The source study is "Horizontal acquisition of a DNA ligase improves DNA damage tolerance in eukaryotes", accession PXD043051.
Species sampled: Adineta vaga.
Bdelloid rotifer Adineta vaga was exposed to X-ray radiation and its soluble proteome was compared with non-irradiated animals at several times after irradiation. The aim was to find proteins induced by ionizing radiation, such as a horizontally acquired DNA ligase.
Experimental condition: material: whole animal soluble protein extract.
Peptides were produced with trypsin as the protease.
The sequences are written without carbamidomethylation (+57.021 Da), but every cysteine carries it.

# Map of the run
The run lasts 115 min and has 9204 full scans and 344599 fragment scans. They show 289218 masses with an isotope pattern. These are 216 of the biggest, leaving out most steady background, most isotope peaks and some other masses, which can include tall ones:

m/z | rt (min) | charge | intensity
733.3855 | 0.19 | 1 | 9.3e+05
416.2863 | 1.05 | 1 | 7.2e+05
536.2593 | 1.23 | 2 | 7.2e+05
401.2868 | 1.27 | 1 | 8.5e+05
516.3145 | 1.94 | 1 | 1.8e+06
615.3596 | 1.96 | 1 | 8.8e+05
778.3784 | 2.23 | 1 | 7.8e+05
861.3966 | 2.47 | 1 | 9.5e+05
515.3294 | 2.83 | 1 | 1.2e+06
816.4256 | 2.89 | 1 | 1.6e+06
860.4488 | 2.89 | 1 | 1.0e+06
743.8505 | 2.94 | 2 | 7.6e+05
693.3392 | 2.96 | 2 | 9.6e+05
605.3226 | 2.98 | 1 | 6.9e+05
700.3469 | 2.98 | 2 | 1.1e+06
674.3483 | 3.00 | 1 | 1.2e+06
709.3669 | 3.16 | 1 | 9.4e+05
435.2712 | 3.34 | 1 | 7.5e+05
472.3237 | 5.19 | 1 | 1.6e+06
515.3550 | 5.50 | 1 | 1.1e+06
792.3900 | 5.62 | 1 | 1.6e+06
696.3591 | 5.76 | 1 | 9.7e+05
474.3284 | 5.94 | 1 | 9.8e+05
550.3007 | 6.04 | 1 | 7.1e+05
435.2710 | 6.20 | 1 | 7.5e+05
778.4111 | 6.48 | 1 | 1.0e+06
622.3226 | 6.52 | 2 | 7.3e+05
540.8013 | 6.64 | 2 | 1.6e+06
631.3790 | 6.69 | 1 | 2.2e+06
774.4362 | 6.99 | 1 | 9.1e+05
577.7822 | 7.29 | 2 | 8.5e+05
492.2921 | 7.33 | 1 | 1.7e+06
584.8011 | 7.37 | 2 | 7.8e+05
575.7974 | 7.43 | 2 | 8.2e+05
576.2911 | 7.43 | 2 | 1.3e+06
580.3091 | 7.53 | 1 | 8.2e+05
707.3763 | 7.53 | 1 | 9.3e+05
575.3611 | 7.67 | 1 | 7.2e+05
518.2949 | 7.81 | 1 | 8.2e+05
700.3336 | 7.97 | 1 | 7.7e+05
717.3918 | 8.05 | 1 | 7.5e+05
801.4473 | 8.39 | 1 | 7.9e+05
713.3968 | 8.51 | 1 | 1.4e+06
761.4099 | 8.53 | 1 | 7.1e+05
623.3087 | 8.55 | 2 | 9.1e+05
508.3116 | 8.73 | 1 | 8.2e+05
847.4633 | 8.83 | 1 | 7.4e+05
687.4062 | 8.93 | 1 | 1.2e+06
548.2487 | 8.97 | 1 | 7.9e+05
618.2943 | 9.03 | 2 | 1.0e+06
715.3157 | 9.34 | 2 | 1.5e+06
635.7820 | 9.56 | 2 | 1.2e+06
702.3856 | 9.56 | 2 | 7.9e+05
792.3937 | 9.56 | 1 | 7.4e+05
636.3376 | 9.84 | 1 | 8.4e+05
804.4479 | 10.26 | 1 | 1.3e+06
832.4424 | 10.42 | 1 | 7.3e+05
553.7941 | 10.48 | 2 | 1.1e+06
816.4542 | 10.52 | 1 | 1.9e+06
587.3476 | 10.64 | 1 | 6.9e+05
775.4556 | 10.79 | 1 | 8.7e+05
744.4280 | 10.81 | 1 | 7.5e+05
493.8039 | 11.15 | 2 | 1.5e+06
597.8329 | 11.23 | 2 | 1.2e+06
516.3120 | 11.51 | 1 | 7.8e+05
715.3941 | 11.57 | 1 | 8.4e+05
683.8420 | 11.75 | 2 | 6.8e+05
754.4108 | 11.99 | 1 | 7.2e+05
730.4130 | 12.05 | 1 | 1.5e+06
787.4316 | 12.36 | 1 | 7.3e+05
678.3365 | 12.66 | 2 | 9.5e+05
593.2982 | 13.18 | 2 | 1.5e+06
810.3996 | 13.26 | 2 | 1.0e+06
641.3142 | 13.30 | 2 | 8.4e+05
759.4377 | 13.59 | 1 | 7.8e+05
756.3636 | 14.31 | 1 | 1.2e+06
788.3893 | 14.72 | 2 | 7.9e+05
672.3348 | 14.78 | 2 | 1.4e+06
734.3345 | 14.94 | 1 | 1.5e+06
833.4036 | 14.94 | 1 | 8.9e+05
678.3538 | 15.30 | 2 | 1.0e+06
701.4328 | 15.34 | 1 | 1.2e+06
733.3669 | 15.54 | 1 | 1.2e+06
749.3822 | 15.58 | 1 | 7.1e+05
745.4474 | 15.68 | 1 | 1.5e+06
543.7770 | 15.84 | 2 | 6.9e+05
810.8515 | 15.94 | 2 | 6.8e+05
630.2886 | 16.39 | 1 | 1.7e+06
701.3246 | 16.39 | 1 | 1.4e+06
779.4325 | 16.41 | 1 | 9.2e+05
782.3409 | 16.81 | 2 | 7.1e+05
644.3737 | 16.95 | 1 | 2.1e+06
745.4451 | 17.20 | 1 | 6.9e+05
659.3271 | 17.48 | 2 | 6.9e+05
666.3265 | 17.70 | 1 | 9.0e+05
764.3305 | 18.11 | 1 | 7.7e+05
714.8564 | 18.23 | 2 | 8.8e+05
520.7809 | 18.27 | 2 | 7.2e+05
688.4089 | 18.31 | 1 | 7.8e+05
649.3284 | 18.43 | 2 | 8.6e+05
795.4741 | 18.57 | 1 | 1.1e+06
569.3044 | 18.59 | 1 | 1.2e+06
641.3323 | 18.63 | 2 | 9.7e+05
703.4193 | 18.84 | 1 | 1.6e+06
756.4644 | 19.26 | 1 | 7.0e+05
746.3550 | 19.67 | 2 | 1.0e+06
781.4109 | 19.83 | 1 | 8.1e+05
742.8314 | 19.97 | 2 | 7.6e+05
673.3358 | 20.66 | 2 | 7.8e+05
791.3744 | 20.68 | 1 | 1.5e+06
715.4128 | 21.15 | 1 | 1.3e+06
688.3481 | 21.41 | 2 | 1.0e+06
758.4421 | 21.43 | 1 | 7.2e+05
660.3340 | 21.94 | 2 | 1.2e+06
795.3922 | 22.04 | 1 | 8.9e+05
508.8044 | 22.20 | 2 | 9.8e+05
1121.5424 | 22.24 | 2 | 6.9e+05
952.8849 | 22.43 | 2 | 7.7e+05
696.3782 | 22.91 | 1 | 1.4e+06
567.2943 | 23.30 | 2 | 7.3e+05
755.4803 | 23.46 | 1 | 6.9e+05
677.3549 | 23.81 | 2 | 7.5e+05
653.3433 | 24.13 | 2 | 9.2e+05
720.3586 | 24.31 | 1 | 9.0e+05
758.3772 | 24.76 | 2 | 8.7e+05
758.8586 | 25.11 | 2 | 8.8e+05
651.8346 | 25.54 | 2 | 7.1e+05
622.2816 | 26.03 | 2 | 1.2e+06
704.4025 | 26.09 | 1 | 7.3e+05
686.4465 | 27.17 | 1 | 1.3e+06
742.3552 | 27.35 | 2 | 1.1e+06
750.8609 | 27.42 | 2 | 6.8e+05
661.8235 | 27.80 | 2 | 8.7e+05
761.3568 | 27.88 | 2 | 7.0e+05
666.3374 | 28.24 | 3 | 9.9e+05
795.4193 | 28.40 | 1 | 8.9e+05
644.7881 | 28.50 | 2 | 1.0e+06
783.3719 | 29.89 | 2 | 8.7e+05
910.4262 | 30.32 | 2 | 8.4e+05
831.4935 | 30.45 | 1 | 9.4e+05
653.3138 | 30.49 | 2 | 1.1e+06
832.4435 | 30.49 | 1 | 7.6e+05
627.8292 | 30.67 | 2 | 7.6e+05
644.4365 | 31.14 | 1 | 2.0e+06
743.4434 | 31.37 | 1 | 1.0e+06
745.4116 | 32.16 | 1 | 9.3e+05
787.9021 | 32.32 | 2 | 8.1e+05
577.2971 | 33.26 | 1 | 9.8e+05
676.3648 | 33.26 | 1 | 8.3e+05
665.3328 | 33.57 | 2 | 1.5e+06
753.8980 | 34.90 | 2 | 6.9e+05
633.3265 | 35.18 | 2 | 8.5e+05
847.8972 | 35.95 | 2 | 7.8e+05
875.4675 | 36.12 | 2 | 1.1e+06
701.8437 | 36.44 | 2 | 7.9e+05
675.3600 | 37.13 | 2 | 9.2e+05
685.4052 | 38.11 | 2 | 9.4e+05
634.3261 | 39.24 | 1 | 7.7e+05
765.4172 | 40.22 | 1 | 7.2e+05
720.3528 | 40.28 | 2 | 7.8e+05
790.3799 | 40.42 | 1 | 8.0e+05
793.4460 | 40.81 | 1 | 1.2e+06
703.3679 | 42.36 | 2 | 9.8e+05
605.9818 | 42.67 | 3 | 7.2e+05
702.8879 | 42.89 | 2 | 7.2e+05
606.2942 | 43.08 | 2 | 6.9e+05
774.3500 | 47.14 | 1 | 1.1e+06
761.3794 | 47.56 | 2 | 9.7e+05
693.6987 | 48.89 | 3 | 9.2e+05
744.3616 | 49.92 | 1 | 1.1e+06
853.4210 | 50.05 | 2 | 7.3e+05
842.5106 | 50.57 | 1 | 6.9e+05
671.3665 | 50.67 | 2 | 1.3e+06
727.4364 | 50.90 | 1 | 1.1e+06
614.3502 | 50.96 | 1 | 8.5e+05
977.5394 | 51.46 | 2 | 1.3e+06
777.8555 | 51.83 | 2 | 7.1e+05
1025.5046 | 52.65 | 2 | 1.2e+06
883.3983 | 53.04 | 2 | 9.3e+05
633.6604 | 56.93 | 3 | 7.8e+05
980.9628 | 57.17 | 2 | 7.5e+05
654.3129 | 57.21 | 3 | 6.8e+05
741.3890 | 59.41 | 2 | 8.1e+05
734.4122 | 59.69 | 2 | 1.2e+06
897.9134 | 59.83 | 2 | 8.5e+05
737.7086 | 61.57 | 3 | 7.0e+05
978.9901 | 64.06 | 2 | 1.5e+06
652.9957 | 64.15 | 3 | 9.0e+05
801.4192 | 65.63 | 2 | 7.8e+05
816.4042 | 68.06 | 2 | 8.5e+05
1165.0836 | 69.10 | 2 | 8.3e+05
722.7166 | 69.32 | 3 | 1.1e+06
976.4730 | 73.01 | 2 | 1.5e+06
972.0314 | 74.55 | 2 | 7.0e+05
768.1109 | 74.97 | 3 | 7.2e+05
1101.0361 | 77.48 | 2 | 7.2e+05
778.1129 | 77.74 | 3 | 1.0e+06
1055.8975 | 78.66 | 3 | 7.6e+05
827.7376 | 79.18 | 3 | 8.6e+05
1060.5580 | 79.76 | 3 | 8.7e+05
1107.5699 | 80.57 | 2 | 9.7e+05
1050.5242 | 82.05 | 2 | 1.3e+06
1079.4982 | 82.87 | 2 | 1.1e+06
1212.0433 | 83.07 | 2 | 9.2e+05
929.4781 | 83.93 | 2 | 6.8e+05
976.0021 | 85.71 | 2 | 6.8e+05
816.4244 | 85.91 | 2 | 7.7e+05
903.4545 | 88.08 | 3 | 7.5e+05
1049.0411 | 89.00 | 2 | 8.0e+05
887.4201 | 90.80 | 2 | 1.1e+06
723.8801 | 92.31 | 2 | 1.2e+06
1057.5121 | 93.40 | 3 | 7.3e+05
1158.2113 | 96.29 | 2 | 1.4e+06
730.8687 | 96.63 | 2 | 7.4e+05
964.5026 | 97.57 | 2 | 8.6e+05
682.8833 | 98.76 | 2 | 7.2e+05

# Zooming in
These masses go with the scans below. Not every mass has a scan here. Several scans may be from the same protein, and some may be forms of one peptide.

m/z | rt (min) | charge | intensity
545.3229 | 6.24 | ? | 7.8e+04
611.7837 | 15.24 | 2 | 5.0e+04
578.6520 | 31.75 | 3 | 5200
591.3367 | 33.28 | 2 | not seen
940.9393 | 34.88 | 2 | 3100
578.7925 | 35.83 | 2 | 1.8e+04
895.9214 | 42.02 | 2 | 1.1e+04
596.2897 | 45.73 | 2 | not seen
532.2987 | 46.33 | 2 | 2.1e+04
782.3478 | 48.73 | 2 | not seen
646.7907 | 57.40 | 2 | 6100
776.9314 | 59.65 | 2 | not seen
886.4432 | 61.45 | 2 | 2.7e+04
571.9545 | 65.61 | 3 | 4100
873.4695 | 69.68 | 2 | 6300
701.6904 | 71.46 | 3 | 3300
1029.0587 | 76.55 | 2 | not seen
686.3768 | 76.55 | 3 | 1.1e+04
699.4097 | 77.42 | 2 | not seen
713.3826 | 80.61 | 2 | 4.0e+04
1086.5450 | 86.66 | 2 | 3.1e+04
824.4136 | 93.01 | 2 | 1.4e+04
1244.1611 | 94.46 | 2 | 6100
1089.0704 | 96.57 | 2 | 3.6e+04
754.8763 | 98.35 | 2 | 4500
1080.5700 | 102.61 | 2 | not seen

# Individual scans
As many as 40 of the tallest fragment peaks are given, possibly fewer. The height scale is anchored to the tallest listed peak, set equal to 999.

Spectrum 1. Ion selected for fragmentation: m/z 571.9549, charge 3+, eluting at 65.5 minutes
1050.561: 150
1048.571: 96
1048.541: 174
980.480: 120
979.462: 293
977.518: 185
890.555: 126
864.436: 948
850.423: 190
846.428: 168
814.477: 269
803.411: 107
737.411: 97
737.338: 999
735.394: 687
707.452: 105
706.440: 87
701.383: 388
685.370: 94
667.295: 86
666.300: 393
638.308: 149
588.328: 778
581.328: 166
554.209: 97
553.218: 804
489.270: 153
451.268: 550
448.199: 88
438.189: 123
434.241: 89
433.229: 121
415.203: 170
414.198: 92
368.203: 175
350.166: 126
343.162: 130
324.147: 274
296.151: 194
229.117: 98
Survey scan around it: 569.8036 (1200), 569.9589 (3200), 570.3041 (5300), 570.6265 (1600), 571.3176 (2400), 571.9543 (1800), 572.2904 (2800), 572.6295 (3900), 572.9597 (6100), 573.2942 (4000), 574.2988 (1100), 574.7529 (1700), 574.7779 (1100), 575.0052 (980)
Peak annotations:
229.117 → DL internal
296.151 → a2
324.147 → b2
343.162 → NDL internal
368.203 → y5^2
414.198 → NDLA internal
434.241 → y3-17
438.189 → b3
448.199 → FHY internal
451.268 → y3
489.270 → y7^2
553.218 → b4
581.328 → y9^2
588.328 → y4
638.308 → a5
666.300 → b5
735.394 → y5
737.338 → b6
846.428 → y6-18
850.423 → b7
864.436 → y6
977.518 → y7
979.462 → b8
1048.571 → y8
Leading candidate: HWNDLALEFHYLR
Certainty: 99%
Lower-ranked matches: none
Source protein: Dual serine/threonine and tyrosine protein kinase (EDS130_LOCUS19041, A0A814MNZ5, Adineta ricciae)

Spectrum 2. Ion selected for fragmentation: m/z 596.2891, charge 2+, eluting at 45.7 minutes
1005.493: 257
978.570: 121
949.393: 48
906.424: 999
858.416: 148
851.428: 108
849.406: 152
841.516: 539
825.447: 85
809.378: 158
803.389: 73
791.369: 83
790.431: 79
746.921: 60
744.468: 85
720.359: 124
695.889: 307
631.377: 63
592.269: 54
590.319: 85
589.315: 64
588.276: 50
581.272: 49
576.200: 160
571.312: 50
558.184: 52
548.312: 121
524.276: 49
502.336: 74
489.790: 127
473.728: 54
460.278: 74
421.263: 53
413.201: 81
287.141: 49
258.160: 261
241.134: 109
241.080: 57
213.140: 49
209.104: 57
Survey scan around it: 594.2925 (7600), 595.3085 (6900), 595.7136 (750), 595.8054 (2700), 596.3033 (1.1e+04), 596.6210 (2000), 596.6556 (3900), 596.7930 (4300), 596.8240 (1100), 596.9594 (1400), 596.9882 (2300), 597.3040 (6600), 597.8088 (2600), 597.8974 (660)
Peak annotations:
258.160 → a2
460.278 → y4
571.312 → y5-18
589.315 → y5
720.359 → y6
849.406 → y7
906.424 → y8
1005.493 → y9
Leading candidate: WVGEMEEIAK
Certainty: 99%
Lower-ranked matches: none
Source protein: 6-phosphogluconate dehydrogenase C-terminal domain-like protein (EDS130_LOCUS10432, A0A814AMK7, Adineta ricciae)

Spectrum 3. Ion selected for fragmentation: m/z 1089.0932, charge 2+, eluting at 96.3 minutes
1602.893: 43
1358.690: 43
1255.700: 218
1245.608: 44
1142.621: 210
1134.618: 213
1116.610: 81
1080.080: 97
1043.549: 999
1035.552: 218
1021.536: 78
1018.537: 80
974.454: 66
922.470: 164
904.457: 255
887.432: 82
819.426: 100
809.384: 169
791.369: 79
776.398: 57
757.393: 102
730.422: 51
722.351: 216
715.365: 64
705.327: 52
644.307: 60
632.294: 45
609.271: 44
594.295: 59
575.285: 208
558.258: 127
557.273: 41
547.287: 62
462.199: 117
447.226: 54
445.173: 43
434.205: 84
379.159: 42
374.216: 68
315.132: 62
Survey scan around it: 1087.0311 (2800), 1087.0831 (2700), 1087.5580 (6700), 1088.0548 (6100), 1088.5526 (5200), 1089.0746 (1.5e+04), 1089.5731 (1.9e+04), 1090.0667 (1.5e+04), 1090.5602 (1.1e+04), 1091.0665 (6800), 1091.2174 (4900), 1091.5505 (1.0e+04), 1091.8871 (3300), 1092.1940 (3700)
Peak annotations:
315.132 → b3
374.216 → y3
434.205 → a4
445.173 → b4-17
447.226 → ADFI internal
462.199 → b4
547.287 → a5
557.273 → b5-18
558.258 → b5-17
575.285 → b5
705.327 → b6-17
722.351 → b6
730.422 → y7
791.369 → b7-18
809.384 → b7
904.457 → b8-18
922.470 → b8
1018.537 → b9-17
1035.552 → b9
1043.549 → y10
1080.080 → parent-18^2
1116.610 → b10-18
1134.618 → b10
1142.621 → y11
1255.700 → y12
1602.893 → y15
Leading candidate: QADFIFSILVPSEATALAQR
Certainty: 99%
Lower-ranked matches: none
Source protein: a variant or close relative of 6-phosphogluconate dehydrogenase C-terminal domain-like protein (EDS130_LOCUS10432, A0A814AMK7, Adineta ricciae)

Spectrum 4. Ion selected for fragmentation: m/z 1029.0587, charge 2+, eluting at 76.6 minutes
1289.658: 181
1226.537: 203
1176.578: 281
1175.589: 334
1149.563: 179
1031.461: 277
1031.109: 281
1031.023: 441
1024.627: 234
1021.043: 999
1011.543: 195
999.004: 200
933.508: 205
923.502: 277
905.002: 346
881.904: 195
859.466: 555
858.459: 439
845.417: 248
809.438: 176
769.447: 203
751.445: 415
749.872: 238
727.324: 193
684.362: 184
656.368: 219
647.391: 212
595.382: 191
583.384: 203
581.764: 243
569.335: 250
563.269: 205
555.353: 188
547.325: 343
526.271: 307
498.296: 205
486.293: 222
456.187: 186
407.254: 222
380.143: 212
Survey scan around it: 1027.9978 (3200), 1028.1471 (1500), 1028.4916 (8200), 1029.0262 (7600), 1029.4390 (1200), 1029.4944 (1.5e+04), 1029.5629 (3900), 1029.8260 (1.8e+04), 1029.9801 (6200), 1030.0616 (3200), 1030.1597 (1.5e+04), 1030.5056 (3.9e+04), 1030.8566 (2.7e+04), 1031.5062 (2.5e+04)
Peak annotations:
547.325 → y5
656.368 → b6
751.445 → b7-18
769.447 → b7
858.459 → y15^2
923.502 → y8
933.508 → b17-17^2
1175.589 → y10
Leading candidate: LLDSINILHDNYVGTLTR
Certainty: 90%
Lower-ranked matches: none
Source protein: Dual serine/threonine and tyrosine protein kinase (EDS130_LOCUS19041, A0A814MNZ5, Adineta ricciae)

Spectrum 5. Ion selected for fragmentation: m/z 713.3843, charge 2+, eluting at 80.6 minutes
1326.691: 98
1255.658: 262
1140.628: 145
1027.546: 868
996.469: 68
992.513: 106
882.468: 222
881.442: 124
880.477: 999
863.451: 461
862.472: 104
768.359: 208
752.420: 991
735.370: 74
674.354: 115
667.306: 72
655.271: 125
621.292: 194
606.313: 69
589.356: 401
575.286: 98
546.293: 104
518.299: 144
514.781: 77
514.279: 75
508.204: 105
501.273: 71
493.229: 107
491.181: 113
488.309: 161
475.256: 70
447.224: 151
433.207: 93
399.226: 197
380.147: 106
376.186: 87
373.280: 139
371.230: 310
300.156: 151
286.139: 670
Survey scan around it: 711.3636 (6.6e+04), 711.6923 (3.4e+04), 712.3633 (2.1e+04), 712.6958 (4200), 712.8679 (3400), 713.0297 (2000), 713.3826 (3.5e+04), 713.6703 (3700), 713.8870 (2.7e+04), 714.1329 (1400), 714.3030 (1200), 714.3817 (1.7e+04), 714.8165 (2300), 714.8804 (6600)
Peak annotations:
286.139 → b3
300.156 → ADL internal
371.230 → a4
373.280 → y3
376.186 → DLF internal
380.147 → YTD internal
399.226 → b4
447.224 → ADLF internal
488.309 → y4
493.229 → YTDL internal
508.204 → QYTD internal
514.279 → y8^2
514.781 → y8^2 13C
518.299 → a5
546.293 → b5
589.356 → y5
674.354 → b6
752.420 → y6
862.472 → y7-18
863.451 → y7-17
880.477 → y7
1027.546 → y8
1140.628 → y9
1255.658 → y10
1326.691 → y11
Leading candidate: VADLFQYTDLIK
Certainty: 99%
Lower-ranked matches: none
Source protein: 6-phosphogluconate dehydrogenase C-terminal domain-like protein (EDS130_LOCUS10432, A0A814AMK7, Adineta ricciae)

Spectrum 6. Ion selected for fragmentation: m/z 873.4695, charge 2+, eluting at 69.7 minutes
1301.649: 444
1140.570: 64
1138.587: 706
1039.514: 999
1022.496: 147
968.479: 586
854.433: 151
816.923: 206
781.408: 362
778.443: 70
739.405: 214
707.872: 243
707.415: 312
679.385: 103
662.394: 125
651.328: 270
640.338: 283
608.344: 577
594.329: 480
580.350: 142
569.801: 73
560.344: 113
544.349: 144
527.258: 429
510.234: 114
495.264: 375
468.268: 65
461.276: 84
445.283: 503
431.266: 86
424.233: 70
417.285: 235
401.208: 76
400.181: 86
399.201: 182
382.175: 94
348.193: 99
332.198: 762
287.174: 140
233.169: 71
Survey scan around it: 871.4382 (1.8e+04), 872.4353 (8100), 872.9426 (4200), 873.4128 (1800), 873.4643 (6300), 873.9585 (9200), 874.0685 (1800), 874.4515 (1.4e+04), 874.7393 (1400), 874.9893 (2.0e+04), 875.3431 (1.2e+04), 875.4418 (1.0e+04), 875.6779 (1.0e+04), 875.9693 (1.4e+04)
Peak annotations:
332.198 → b3
382.175 → y3-17
399.201 → y3
400.181 → VAND internal
417.285 → a4
445.283 → b4
495.264 → AFLY internal
510.234 → y4-17
527.258 → y4
569.801 → y10^2
580.350 → a5
608.344 → b5
640.338 → y5
651.328 → y11^2
707.415 → b6
707.872 → y12^2
739.405 → y6
778.443 → b7
781.408 → y13^2
816.923 → y14^2
854.433 → y7
968.479 → y8
1022.496 → y9-17
1039.514 → y9
1138.587 → y10
1301.649 → y11
Leading candidate: IAFLYVANDVIQHDK
Certainty: 99%
Lower-ranked matches: none
Source protein: CID domain-containing protein (EDS130_LOCUS2428, A0A814BGH5, Adineta ricciae)

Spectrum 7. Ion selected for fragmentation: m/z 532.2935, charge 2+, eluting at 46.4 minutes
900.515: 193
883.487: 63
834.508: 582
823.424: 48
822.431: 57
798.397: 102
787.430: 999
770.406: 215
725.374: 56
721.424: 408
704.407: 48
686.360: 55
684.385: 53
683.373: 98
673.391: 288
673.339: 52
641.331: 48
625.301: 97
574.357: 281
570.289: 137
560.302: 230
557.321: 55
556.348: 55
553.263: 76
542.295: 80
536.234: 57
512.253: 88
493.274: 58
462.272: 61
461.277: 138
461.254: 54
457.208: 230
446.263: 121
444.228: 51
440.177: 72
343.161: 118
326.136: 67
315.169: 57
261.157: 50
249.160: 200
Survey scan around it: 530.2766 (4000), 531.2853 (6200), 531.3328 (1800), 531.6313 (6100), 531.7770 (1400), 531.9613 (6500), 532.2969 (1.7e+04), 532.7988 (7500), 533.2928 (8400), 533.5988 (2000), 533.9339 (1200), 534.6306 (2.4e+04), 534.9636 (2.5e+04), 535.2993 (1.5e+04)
Peak annotations:
249.160 → a2
343.161 → IND internal
446.263 → y4
542.295 → y5-18
560.302 → y5
673.391 → y6
770.406 → y7-17
787.430 → y7
883.487 → y8-17
900.515 → y8
Leading candidate: YLNINDLAK
Certainty: 95%
Lower-ranked matches: none
Source protein: Adenylate kinase isoenzyme 6 homolog (IZO911_LOCUS12997, A0A814ANL2, Adineta steineri)

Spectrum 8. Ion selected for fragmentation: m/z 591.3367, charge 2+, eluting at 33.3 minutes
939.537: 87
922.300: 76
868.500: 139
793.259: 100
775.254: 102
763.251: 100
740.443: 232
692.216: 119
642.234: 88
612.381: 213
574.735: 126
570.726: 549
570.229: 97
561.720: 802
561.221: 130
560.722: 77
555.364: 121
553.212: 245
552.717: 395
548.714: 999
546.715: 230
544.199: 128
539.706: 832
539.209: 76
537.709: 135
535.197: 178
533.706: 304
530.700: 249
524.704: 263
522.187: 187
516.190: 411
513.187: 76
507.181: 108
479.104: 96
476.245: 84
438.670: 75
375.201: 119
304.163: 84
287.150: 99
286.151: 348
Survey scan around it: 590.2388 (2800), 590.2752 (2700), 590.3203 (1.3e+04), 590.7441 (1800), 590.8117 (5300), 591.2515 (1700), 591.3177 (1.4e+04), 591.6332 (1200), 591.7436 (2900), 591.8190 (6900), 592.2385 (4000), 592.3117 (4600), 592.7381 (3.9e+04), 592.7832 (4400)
Peak annotations:
555.364 → y5
612.381 → y6
740.443 → y7
868.500 → y8
939.537 → y9
Leading candidate: EIAQQGPLAVR
Certainty: 90%
Lower-ranked matches: none
Source protein: Uncharacterized protein (OXD698_LOCUS39565, A0A820A1G5, Adineta steineri)

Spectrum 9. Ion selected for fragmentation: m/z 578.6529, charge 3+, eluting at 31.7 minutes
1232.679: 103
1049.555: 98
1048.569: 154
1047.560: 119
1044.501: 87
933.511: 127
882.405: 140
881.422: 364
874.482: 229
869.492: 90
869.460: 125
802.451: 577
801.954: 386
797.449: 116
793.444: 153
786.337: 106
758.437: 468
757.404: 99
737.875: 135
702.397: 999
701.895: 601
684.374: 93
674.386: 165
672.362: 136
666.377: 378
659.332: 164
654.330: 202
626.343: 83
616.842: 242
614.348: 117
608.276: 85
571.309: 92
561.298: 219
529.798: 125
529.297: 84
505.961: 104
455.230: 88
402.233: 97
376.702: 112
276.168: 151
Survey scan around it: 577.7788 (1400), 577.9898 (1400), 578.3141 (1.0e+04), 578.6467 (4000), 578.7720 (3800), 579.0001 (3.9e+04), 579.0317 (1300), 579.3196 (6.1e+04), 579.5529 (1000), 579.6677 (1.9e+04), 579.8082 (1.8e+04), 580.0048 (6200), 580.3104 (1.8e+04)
Peak annotations: nothing assigned
Leading candidate: unassigned

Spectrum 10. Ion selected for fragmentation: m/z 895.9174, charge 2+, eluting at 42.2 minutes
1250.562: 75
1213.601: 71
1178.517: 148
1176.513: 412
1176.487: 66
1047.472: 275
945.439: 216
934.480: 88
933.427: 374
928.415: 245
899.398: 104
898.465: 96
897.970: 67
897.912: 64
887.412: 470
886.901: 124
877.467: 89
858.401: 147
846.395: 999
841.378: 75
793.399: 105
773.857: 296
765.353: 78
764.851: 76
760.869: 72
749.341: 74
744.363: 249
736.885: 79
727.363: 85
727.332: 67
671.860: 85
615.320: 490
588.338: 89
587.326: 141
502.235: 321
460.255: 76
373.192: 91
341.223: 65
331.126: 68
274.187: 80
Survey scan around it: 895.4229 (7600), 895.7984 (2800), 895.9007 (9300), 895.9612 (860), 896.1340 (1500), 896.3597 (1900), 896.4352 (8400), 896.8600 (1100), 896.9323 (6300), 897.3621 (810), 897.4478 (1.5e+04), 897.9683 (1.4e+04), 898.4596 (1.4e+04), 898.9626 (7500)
Peak annotations:
274.187 → y2
331.126 → ENS internal
373.192 → b3
460.255 → y4
502.235 → b4
587.326 → a5
615.320 → b5
727.332 → b6-17
744.363 → b6
749.341 → y7
764.851 → y14-18^2
765.353 → y14-17^2
773.857 → y14^2
841.378 → b7-17
846.395 → y8
858.401 → b7
886.901 → parent-18^2
887.412 → parent-17^2
928.415 → b8-17
933.427 → y9
945.439 → b8
1047.472 → y10
1176.513 → y11
Leading candidate: MLQELENSPSSDADVR
Certainty: 99%
Lower-ranked matches: none
Source protein: CID domain-containing protein (EDS130_LOCUS2428, A0A814BGH5, Adineta ricciae)

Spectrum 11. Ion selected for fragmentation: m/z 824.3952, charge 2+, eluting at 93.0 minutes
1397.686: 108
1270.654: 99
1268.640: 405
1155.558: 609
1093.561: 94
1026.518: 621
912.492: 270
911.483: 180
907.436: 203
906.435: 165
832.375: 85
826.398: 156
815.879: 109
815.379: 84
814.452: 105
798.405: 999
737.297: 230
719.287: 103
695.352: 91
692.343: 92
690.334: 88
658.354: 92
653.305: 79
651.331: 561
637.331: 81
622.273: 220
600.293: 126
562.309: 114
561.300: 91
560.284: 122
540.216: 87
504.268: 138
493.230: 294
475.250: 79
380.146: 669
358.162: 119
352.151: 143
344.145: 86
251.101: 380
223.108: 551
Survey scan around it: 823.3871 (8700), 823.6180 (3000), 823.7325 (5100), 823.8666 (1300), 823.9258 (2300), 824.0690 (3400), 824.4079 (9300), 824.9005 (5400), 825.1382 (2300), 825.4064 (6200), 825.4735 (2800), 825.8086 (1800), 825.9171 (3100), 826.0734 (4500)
Peak annotations:
223.108 → a2
251.101 → b2
352.151 → a3
358.162 → EQ[Deamidated]V internal
380.146 → b3
493.230 → b4
504.268 → y4
622.273 → b5
651.331 → y5
798.405 → y6
815.879 → parent-17^2
832.375 → b7-18
1026.518 → y8
1155.558 → y9
1268.640 → y10
1397.686 → y11
Leading candidate: SYELEQ[Deamidated]VFFDELK
Certainty: 98%
Lower-ranked matches: none
Source protein: 6-phosphogluconate dehydrogenase C-terminal domain-like protein (EDS130_LOCUS10432, A0A814AMK7, Adineta ricciae)

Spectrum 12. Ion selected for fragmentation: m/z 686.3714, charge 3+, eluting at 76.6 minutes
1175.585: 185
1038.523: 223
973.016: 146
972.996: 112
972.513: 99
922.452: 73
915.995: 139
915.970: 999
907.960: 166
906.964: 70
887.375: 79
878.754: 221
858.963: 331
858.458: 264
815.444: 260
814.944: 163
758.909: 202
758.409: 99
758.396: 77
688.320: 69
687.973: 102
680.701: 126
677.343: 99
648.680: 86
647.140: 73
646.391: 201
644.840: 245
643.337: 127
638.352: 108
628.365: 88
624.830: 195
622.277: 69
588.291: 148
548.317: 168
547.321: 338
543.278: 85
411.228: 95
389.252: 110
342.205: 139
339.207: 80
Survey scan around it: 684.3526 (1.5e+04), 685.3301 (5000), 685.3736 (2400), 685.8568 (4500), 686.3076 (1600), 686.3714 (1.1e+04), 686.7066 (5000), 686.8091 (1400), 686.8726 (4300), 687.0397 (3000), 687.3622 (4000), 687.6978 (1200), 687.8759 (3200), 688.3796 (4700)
Same neutral mass as scan 4, at another charge and at about the same time. Recurring here: that scan's y5, y10 and y15^2.
Peak annotations:
342.205 → b3
389.252 → y3
411.228 → b4-18
547.321 → y5
588.291 → y10^2
624.830 → b11^2
638.352 → b6-18
644.840 → y11^2
646.391 → y6
648.680 → y17^3
680.701 → parent-17^3
758.396 → y13^2
814.944 → y14^2
815.444 → y14^2 13C
858.458 → y15^2
858.963 → y15^2 13C
906.964 → y16-18^2
915.970 → y16^2
972.513 → y17^2
973.016 → y17^2 13C
1038.523 → y9
1175.585 → y10
Leading candidate: LLDSINILHDNYVGTLTR
Certainty: 99%
Lower-ranked matches: none
Source protein: Dual serine/threonine and tyrosine protein kinase (EDS130_LOCUS19041, A0A814MNZ5, Adineta ricciae)

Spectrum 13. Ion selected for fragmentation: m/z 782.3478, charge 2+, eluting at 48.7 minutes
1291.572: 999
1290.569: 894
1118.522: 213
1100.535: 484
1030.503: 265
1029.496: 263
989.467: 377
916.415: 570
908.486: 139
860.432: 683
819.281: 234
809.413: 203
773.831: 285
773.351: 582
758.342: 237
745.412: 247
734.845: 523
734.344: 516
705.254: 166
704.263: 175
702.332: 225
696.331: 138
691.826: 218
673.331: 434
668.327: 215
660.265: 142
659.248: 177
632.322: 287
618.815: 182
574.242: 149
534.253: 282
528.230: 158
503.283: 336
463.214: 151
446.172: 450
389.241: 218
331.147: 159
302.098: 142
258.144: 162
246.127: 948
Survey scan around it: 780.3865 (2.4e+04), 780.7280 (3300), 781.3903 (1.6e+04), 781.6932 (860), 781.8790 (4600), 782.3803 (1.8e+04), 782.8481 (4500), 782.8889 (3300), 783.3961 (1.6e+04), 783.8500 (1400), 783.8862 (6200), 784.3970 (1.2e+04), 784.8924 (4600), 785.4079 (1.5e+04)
Peak annotations:
246.127 → a2
258.144 → y2-18
302.098 → GDE internal
331.147 → b3
389.241 → y3
446.172 → b4
503.283 → y4
632.322 → y5
702.332 → y12^2
704.263 → b6
745.412 → y6
773.351 → parent-18^2
773.831 → parent-17^2
819.281 → b7
860.432 → y7
989.467 → y8
1118.522 → y9
1290.569 → y11
1291.572 → y11 13C
Leading candidate: CIGDEEDLENLEK
Certainty: 99%
Lower-ranked matches: none
Source protein: Glutaredoxin-2, mitochondrial (EDS130_LOCUS13843, A0A814DBT1, Adineta ricciae)

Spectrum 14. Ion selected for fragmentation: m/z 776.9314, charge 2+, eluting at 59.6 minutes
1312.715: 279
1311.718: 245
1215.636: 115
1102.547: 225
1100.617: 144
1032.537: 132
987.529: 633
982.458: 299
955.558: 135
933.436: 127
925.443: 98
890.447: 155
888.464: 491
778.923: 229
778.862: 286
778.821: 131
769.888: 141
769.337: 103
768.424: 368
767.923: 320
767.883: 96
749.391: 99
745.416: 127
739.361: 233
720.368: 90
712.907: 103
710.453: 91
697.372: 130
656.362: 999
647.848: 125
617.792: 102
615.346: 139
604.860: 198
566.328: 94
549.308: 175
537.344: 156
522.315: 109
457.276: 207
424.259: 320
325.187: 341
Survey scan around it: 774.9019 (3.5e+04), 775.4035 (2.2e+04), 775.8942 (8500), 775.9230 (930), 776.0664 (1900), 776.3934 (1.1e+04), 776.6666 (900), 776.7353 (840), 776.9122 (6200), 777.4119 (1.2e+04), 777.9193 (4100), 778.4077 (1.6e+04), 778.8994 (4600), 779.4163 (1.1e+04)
Peak annotations:
325.187 → LPN internal
424.259 → PNIV internal
457.276 → y5
537.344 → PNIVI internal
549.308 → b5-17
566.328 → b5
615.346 → y7
647.848 → y13-17^2
656.362 → y13^2
697.372 → PNIVIC internal
712.907 → y14^2
767.923 → parent-18^2
768.424 → parent-17^2
888.464 → y9
987.529 → y10
1100.617 → y11
1311.718 → y13
1312.715 → y13 13C
Leading candidate: QLPNIVICGTPGVGK
Certainty: 99%
Lower-ranked matches: none
Source protein: Adenylate kinase isoenzyme 6 homolog (IZO911_LOCUS12997, A0A814ANL2, Adineta steineri)

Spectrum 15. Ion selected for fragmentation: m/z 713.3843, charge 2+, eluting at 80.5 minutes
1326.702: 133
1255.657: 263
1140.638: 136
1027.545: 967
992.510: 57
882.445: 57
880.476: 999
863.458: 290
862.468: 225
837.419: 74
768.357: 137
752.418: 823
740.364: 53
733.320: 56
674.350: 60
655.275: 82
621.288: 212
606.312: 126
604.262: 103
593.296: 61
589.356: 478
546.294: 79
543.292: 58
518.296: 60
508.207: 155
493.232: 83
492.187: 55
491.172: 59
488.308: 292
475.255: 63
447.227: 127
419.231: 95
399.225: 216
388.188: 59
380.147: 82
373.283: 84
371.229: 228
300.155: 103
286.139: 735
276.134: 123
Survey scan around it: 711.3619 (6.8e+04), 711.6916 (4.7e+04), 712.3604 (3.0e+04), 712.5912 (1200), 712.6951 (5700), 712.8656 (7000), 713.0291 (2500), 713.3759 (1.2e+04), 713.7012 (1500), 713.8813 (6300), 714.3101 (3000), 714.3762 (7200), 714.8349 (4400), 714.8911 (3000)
The same precursor as scan 5 and at about the same time. Recurring here: that scan's y4, y5, y6, y7, y8, y9, y10 and y11.
Peak annotations:
276.134 → FQ internal
286.139 → b3
300.155 → ADL internal
371.229 → a4
373.283 → y3
380.147 → YTD internal
399.225 → b4
447.227 → ADLF internal
488.308 → y4
493.232 → YTDL internal
508.207 → QYTD internal
518.296 → a5
546.294 → b5
589.356 → y5
674.350 → b6
752.418 → y6
837.419 → b7
862.468 → y7-18
863.458 → y7-17
880.476 → y7
1027.545 → y8
1140.638 → y9
1255.657 → y10
1326.702 → y11
Leading candidate: VADLFQYTDLIK
Certainty: 99%
Lower-ranked matches: none
Source protein: 6-phosphogluconate dehydrogenase C-terminal domain-like protein (EDS130_LOCUS10432, A0A814AMK7, Adineta ricciae)

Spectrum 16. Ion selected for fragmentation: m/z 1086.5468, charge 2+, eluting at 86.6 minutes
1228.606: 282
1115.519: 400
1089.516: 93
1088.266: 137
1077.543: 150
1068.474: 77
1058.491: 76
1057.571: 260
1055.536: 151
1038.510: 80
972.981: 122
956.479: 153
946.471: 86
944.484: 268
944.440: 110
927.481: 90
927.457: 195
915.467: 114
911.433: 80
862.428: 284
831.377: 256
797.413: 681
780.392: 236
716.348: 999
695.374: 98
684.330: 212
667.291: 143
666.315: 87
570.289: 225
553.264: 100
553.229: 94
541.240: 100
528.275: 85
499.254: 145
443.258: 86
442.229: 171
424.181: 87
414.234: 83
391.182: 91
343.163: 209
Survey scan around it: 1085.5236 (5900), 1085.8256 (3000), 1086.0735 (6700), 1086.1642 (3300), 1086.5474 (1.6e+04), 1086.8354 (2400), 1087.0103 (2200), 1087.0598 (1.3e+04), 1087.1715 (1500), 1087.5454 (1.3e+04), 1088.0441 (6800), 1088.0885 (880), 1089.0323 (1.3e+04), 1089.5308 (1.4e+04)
Peak annotations:
343.163 → b3
391.182 → y3
414.234 → a4
442.229 → b4
499.254 → b5
553.264 → b6-17
570.289 → b6
666.315 → b7-18
684.330 → b7
716.348 → y6
780.392 → b8-17
797.413 → b8
831.377 → y7
915.467 → y17^2
927.457 → b9-17
944.484 → b9
972.981 → y18^2
1057.571 → b10
1058.491 → y9
1077.543 → parent-18^2
1115.519 → y10
1228.606 → y11
Leading candidate: NLDVGANLFIGNLDPEVDEK
Certainty: 99%
Lower-ranked matches: none
Source protein: Splicing factor 3B subunit 4 (IZO911_LOCUS43216, A0A815QQJ7, Adineta steineri)

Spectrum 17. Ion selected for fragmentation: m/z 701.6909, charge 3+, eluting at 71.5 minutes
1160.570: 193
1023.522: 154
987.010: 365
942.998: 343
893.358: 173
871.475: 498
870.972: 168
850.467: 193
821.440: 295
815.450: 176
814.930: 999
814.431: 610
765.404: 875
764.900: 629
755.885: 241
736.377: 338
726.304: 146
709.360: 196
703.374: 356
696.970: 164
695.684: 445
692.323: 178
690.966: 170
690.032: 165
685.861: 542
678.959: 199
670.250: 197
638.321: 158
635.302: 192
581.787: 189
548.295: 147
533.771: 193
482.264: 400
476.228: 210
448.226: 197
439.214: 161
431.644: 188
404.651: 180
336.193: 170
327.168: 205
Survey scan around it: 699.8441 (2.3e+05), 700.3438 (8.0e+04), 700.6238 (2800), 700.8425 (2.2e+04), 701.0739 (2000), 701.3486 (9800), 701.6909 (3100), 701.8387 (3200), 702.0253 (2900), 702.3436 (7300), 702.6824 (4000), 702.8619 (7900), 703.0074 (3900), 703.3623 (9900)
Peak annotations:
482.264 → y4
685.861 → y12^2
695.684 → parent-18^3
736.377 → y13^2
755.885 → y14-18^2
764.900 → y14^2
765.404 → y14^2 13C
814.431 → y15^2
814.930 → y15^2 13C
821.440 → y7
870.972 → y16^2
942.998 → y18^2
1023.522 → y9
1160.570 → y10
Leading candidate: MSGSLVGTPIHMAPELFTSK
Certainty: 99%
Lower-ranked matches: none
Source protein: Dual serine/threonine and tyrosine protein kinase (EDS130_LOCUS19041, A0A814MNZ5, Adineta ricciae)

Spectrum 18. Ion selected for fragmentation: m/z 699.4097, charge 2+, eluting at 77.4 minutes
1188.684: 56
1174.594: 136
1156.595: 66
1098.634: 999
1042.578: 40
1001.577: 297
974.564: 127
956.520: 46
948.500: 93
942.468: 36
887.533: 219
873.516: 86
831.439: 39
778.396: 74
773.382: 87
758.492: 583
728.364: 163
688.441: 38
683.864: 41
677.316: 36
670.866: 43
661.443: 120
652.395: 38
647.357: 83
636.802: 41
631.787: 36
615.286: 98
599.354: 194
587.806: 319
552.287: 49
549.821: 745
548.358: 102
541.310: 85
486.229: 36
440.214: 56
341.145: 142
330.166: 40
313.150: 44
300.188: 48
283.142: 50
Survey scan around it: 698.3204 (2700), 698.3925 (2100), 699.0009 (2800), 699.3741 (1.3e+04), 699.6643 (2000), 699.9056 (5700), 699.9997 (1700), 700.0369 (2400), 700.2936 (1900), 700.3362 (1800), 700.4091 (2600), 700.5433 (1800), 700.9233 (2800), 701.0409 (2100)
Peak annotations:
300.188 → b3
341.145 → PNE internal
440.214 → VPNE internal
541.310 → y9-17^2
548.358 → y4
549.821 → y9^2
599.354 → y10^2
661.443 → y5
758.492 → y6
887.533 → y7
1001.577 → y8
1098.634 → y9
Leading candidate: SIVPNEPILFIR
Certainty: 99%
Lower-ranked matches: none
Source protein: Dual serine/threonine and tyrosine protein kinase (EDS130_LOCUS19041, A0A814MNZ5, Adineta ricciae)

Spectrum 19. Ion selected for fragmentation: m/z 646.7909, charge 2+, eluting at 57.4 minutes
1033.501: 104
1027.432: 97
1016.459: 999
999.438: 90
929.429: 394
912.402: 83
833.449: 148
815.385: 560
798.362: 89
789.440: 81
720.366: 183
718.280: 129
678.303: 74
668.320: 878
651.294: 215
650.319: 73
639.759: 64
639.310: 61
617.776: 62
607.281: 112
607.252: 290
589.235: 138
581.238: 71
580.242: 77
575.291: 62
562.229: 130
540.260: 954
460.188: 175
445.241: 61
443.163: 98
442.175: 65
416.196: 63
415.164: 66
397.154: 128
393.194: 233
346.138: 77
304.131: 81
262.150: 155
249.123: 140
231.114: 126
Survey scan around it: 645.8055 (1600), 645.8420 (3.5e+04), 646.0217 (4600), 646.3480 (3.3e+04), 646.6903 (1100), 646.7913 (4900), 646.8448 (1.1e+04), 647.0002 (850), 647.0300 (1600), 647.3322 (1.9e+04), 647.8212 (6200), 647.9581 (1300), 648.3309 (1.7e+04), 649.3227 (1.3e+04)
Peak annotations:
249.123 → a2
262.150 → y2
346.138 → b3-18
393.194 → y3
460.188 → b4-18
540.260 → y4
607.252 → b5-18
651.294 → y5-17
668.320 → y5
798.362 → y6-17
815.385 → y6
912.402 → y7-17
929.429 → y7
999.438 → y8-17
1016.459 → y8
Leading candidate: EFSNFQFMSR
Certainty: 99%
Lower-ranked matches: none
Source protein: Large ribosomal subunit protein mL46 (IZO911_LOCUS35291, A0A818TUF5, Adineta steineri)

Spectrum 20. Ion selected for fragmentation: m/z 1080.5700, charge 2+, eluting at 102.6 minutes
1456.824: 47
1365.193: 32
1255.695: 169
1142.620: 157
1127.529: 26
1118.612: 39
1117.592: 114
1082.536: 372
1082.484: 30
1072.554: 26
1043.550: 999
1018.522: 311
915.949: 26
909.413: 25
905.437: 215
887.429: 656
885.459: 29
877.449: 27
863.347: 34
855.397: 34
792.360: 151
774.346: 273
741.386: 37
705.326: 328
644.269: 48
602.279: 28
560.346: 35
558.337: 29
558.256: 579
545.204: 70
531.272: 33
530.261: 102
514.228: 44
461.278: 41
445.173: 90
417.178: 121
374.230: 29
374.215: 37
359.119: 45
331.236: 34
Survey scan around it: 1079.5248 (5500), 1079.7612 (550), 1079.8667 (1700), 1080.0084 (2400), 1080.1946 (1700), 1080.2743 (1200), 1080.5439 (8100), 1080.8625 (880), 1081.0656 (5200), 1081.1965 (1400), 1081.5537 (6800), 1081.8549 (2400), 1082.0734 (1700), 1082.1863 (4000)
Compared with scan 3, the neutral mass is about 17.05 Da lighter. Recurring here: scan 3's y3, y10, y11 and y12. Shifted by that mass: that scan's b8 to 905.437, b9 to 1018.522, b10 to 1117.592.
Peak annotations:
374.215 → y3
417.178 → a4
445.173 → b4
461.278 → IFSI internal
530.261 → a5
558.256 → b5
558.337 → y5
705.326 → b6
774.346 → b7-18
792.360 → b7
877.449 → a8
887.429 → b8-18
905.437 → b8
1018.522 → b9
1043.550 → y10
1117.592 → b10
1142.620 → y11
1255.695 → y12
Leading candidate: [Gln->pyro-Glu]-QADFIFSILVPSEATALAQR
Certainty: 90%
Lower-ranked matches: none
Source protein: a variant or close relative of 6-phosphogluconate dehydrogenase C-terminal domain-like protein (EDS130_LOCUS10432, A0A814AMK7, Adineta ricciae)

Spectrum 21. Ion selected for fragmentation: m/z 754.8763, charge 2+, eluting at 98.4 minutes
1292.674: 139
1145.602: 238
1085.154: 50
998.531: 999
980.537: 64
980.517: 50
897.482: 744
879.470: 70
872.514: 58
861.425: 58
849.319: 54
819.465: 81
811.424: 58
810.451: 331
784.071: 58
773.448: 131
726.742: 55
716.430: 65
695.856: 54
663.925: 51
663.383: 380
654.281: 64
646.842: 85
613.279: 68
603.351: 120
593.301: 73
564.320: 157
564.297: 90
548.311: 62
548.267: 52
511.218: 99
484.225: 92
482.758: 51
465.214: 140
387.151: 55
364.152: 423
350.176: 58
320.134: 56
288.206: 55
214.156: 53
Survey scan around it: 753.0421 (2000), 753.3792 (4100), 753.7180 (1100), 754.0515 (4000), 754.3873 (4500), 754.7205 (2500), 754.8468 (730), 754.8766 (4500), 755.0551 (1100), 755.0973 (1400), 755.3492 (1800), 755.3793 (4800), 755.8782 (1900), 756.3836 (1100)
Peak annotations:
288.206 → y2
364.152 → b3
511.218 → b4
564.297 → y9-18^2
564.320 → y4
646.842 → y10^2
663.383 → y5
810.451 → y6
879.470 → y7-18
897.482 → y7
980.517 → y8-18
998.531 → y8
1145.602 → y9
1292.674 → y10
Leading candidate: TDFFTSFVEFLR
Certainty: 99%
Lower-ranked matches: none
Source protein: Poly(A) polymerase (EDS130_LOCUS30256, A0A815D7Y1, Adineta ricciae)

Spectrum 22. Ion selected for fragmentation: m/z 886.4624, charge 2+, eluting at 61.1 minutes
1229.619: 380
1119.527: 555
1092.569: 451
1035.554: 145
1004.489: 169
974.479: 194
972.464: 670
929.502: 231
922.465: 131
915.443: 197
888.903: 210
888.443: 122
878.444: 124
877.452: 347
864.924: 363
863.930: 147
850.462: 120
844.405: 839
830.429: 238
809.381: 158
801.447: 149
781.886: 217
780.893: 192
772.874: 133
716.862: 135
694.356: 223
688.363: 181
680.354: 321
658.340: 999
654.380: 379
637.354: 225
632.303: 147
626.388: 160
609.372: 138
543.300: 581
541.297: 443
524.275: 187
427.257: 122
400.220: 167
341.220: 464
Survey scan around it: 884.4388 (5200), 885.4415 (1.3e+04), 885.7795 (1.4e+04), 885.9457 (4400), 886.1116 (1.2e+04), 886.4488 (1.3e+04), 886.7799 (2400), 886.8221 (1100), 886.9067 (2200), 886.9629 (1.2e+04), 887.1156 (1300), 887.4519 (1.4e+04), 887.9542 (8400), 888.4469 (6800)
Peak annotations:
341.220 → b3
543.300 → b5
680.354 → b6
694.356 → y5
809.381 → y6
850.462 → b8
877.452 → parent-18^2
922.465 → y7
1035.554 → y8
1092.569 → y9
1229.619 → y10
Leading candidate: LVQMAHGLLDEYNLR
Certainty: 99%
Lower-ranked matches: none
Source protein: CID domain-containing protein (EDS130_LOCUS2428, A0A814BGH5, Adineta ricciae)
Looks chimeric with: ILAENIFGAGEPSEPTK (2+), giving b4 427.257, b5 541.297, b6 654.380, y6 658.340, b7 801.447, y8 844.405, y9 915.443, y10 972.464

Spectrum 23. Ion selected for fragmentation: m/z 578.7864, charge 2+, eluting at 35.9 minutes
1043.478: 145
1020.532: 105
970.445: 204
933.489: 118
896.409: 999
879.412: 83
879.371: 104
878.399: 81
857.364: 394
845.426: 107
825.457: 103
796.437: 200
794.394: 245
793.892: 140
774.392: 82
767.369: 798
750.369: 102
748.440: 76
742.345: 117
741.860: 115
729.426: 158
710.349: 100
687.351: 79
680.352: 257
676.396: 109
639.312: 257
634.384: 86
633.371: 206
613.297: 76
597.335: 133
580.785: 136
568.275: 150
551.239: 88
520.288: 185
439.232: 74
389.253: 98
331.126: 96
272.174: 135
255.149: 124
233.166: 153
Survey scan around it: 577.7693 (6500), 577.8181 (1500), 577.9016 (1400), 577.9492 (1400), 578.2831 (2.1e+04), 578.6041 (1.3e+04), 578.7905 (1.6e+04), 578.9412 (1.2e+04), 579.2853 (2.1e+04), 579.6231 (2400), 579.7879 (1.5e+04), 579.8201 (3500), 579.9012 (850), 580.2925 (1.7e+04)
Peak annotations:
233.166 → a2
439.232 → y3
568.275 → y4
639.312 → y5
710.349 → y6
767.369 → y7
878.399 → y8-18
896.409 → y8
1043.478 → y9
Leading candidate: LFQ[Deamidated]GAAETYR
Certainty: 95%
Lower-ranked matches: IFQ[Deamidated]GAAETYR, probability 5%
Source protein: 6-phosphogluconate dehydrogenase C-terminal domain-like protein (EDS130_LOCUS10432, A0A814AMK7, Adineta ricciae)

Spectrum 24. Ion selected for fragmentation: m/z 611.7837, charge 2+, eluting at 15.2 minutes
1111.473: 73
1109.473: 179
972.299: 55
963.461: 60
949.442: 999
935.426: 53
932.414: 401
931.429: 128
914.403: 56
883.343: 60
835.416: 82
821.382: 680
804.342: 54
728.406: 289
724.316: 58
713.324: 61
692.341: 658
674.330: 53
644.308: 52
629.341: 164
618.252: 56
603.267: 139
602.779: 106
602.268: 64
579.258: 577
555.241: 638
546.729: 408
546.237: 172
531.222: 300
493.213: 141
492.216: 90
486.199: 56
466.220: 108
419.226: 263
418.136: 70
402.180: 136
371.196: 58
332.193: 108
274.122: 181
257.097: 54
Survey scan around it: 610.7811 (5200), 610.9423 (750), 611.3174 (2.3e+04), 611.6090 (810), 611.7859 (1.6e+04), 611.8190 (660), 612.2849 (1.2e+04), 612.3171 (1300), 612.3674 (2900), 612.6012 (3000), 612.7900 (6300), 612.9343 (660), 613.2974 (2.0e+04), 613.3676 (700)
Peak annotations:
274.122 → b2
332.193 → y3
371.196 → QEL internal
402.180 → b3
419.226 → y4
466.220 → y8-18^2
531.222 → b4
546.237 → y9-18^2
546.729 → y9-17^2
555.241 → y9^2
579.258 → y5
602.779 → parent-18^2
603.267 → parent-17^2
644.308 → b5
674.330 → y6-18
692.341 → y6
804.342 → b6
821.382 → y7
931.429 → y8-18
932.414 → y8-17
949.442 → y8
1109.473 → y9
Leading candidate: LCQELCSANK
Certainty: 99%
Lower-ranked matches: none
Source protein: Adenylate kinase isoenzyme 6 homolog (IZO911_LOCUS12997, A0A814ANL2, Adineta steineri)

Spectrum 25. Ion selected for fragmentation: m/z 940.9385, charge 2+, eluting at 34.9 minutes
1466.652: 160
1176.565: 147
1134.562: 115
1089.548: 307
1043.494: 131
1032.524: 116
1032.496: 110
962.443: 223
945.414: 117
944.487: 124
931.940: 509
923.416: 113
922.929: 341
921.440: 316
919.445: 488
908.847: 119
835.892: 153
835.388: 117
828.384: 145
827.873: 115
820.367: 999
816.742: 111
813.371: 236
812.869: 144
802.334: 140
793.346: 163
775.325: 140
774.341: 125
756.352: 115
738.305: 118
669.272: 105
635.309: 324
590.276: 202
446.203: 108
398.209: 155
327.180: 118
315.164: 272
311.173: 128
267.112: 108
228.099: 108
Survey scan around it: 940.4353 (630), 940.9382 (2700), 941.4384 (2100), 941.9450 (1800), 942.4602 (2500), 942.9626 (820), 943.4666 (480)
Peak annotations:
315.164 → b3
398.209 → b4-18
590.276 → b6
774.341 → b8-18
775.325 → b8-17
820.367 → y8
919.445 → y9
931.940 → parent-18^2
945.414 → b10-17
962.443 → b10
1032.524 → y10
1043.494 → b11-18
1089.548 → y11
1176.565 → y12
Leading candidate: LNSTSSDSGIVADSDVDAK
Certainty: 90%
Lower-ranked matches: none
Source protein: Poly(A) polymerase (EDS130_LOCUS30256, A0A815D7Y1, Adineta ricciae)

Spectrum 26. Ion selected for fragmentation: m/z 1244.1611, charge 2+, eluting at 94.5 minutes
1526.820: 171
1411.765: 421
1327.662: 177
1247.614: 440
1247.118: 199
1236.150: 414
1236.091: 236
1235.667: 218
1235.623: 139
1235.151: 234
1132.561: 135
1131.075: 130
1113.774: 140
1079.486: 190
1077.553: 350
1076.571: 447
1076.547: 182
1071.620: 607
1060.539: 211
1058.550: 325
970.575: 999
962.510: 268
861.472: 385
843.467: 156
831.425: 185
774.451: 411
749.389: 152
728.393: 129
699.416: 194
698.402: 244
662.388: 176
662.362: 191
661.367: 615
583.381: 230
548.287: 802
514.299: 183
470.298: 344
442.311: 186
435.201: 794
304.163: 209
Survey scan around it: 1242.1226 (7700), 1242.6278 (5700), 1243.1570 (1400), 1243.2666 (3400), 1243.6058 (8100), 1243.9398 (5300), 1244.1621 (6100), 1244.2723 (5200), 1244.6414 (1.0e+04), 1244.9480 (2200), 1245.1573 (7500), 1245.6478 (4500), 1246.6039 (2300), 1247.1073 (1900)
Peak annotations:
304.163 → y2
435.201 → y3
470.298 → b5
548.287 → y4
583.381 → b6
661.367 → y5
698.402 → b7
774.451 → y6
843.467 → b8-18
861.472 → b8
962.510 → b9
970.575 → y8
1058.550 → b10-18
1071.620 → y9
1076.571 → b10
1131.075 → y20^2
1235.151 → parent-18^2
1235.667 → parent-17^2
1411.765 → y12
Leading candidate: LIGSVIDYTNPDQTPVLLIMER
Certainty: 99%
Lower-ranked matches: none
Source protein: Dual serine/threonine and tyrosine protein kinase (EDS130_LOCUS19041, A0A814MNZ5, Adineta ricciae)

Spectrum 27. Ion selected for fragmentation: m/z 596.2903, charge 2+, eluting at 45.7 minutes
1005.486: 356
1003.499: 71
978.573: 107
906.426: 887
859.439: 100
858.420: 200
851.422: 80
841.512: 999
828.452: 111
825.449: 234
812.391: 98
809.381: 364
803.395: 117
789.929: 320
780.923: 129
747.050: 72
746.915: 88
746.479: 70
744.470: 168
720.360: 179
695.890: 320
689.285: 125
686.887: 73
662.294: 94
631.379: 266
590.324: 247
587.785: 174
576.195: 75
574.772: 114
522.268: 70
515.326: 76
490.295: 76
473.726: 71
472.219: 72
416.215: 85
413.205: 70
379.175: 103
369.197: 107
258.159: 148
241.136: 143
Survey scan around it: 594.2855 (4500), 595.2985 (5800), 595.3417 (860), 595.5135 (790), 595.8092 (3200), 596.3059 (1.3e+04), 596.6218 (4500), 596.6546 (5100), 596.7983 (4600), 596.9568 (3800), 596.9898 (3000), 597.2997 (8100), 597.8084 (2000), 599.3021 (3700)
The same precursor as scan 2 and at about the same time. Shared peaks include scan 2's y6, y8 and y9.
Peak annotations:
258.159 → a2
472.219 → b4
587.785 → parent-17^2
720.360 → y6
906.426 → y8
1005.486 → y9
Leading candidate: WVGEMEEIAK
Certainty: 70%
Lower-ranked matches: something else, probability 30%
Source protein: 6-phosphogluconate dehydrogenase C-terminal domain-like protein (EDS130_LOCUS10432, A0A814AMK7, Adineta ricciae), if the peptide is right

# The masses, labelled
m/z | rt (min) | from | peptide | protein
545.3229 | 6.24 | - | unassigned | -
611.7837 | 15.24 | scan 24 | LCQELCSANK | Adenylate kinase isoenzyme 6 homolog (A0A814ANL2)
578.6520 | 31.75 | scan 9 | unassigned | -
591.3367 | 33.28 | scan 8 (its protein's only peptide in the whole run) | EIAQQGPLAVR | Uncharacterized protein (A0A820A1G5) (rests on one peptide)
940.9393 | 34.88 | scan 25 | LNSTSSDSGIVADSDVDAK | Poly(A) polymerase (A0A815D7Y1)
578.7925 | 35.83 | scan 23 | LFQ[Deamidated]GAAETYR | 6-phosphogluconate dehydrogenase C-terminal domain-like protein (A0A814AMK7)
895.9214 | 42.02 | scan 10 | MLQELENSPSSDADVR | CID domain-containing protein (A0A814BGH5)
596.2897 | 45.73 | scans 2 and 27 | WVGEMEEIAK | 6-phosphogluconate dehydrogenase C-terminal domain-like protein (A0A814AMK7)
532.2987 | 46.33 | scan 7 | YLNINDLAK | Adenylate kinase isoenzyme 6 homolog (A0A814ANL2)
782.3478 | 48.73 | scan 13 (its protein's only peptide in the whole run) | CIGDEEDLENLEK | Glutaredoxin-2, mitochondrial (A0A814DBT1) (rests on one peptide)
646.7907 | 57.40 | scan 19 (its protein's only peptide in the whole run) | EFSNFQFMSR | Large ribosomal subunit protein mL46 (A0A818TUF5) (rests on one peptide)
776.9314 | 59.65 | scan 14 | QLPNIVICGTPGVGK | Adenylate kinase isoenzyme 6 homolog (A0A814ANL2)
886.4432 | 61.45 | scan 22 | LVQMAHGLLDEYNLR | CID domain-containing protein (A0A814BGH5)
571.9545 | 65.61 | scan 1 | HWNDLALEFHYLR | Dual serine/threonine and tyrosine protein kinase (A0A814MNZ5)
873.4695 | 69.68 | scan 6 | IAFLYVANDVIQHDK | CID domain-containing protein (A0A814BGH5)
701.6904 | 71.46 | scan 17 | MSGSLVGTPIHMAPELFTSK | Dual serine/threonine and tyrosine protein kinase (A0A814MNZ5)
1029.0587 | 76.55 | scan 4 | LLDSINILHDNYVGTLTR | Dual serine/threonine and tyrosine protein kinase (A0A814MNZ5)
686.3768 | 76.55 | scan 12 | LLDSINILHDNYVGTLTR | Dual serine/threonine and tyrosine protein kinase (A0A814MNZ5)
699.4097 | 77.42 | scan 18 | SIVPNEPILFIR | Dual serine/threonine and tyrosine protein kinase (A0A814MNZ5)
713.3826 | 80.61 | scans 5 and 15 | VADLFQYTDLIK | 6-phosphogluconate dehydrogenase C-terminal domain-like protein (A0A814AMK7)
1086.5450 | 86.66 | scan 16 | NLDVGANLFIGNLDPEVDEK | Splicing factor 3B subunit 4 (A0A815QQJ7)
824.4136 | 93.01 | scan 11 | SYELEQ[Deamidated]VFFDELK | 6-phosphogluconate dehydrogenase C-terminal domain-like protein (A0A814AMK7)
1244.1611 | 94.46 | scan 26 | LIGSVIDYTNPDQTPVLLIMER | Dual serine/threonine and tyrosine protein kinase (A0A814MNZ5)
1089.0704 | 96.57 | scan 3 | QADFIFSILVPSEATALAQR | a variant or close relative of 6-phosphogluconate dehydrogenase C-terminal domain-like protein (A0A814AMK7)
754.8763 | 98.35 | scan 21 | TDFFTSFVEFLR | Poly(A) polymerase (A0A815D7Y1)
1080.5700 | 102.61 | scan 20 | [Gln->pyro-Glu]-QADFIFSILVPSEATALAQR | a variant or close relative of 6-phosphogluconate dehydrogenase C-terminal domain-like protein (A0A814AMK7)

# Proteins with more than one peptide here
- Scans 1, 4, 12, 17, 18 and 26: 5 peptides of Dual serine/threonine and tyrosine protein kinase (EDS130_LOCUS19041, A0A814MNZ5, Adineta ricciae). These scans cover residues 269-280, 478-495, 691-703, 714-735 and 804-823 of its 1964 residues.
- Scans 2, 3, 5, 11, 15, 20 and 23: 5 peptides of 6-phosphogluconate dehydrogenase C-terminal domain-like protein (EDS130_LOCUS10432, A0A814AMK7, Adineta ricciae) or of its close relatives. Scan 27 may belong here too.
- Scans 6, 10 and 22: 3 peptides of CID domain-containing protein (EDS130_LOCUS2428, A0A814BGH5, Adineta ricciae). These scans cover residues 55-69, 200-215 and 246-260 of its 338 residues.
- Scans 7, 14 and 24: 3 peptides of Adenylate kinase isoenzyme 6 homolog (IZO911_LOCUS12997, A0A814ANL2, Adineta steineri). These scans cover residues 6-20, 23-32 and 36-44 of its 240 residues.
- Scans 21 and 25: 2 peptides of Poly(A) polymerase (EDS130_LOCUS30256, A0A815D7Y1, Adineta ricciae). These scans cover residues 157-168 and 594-612 of its 632 residues.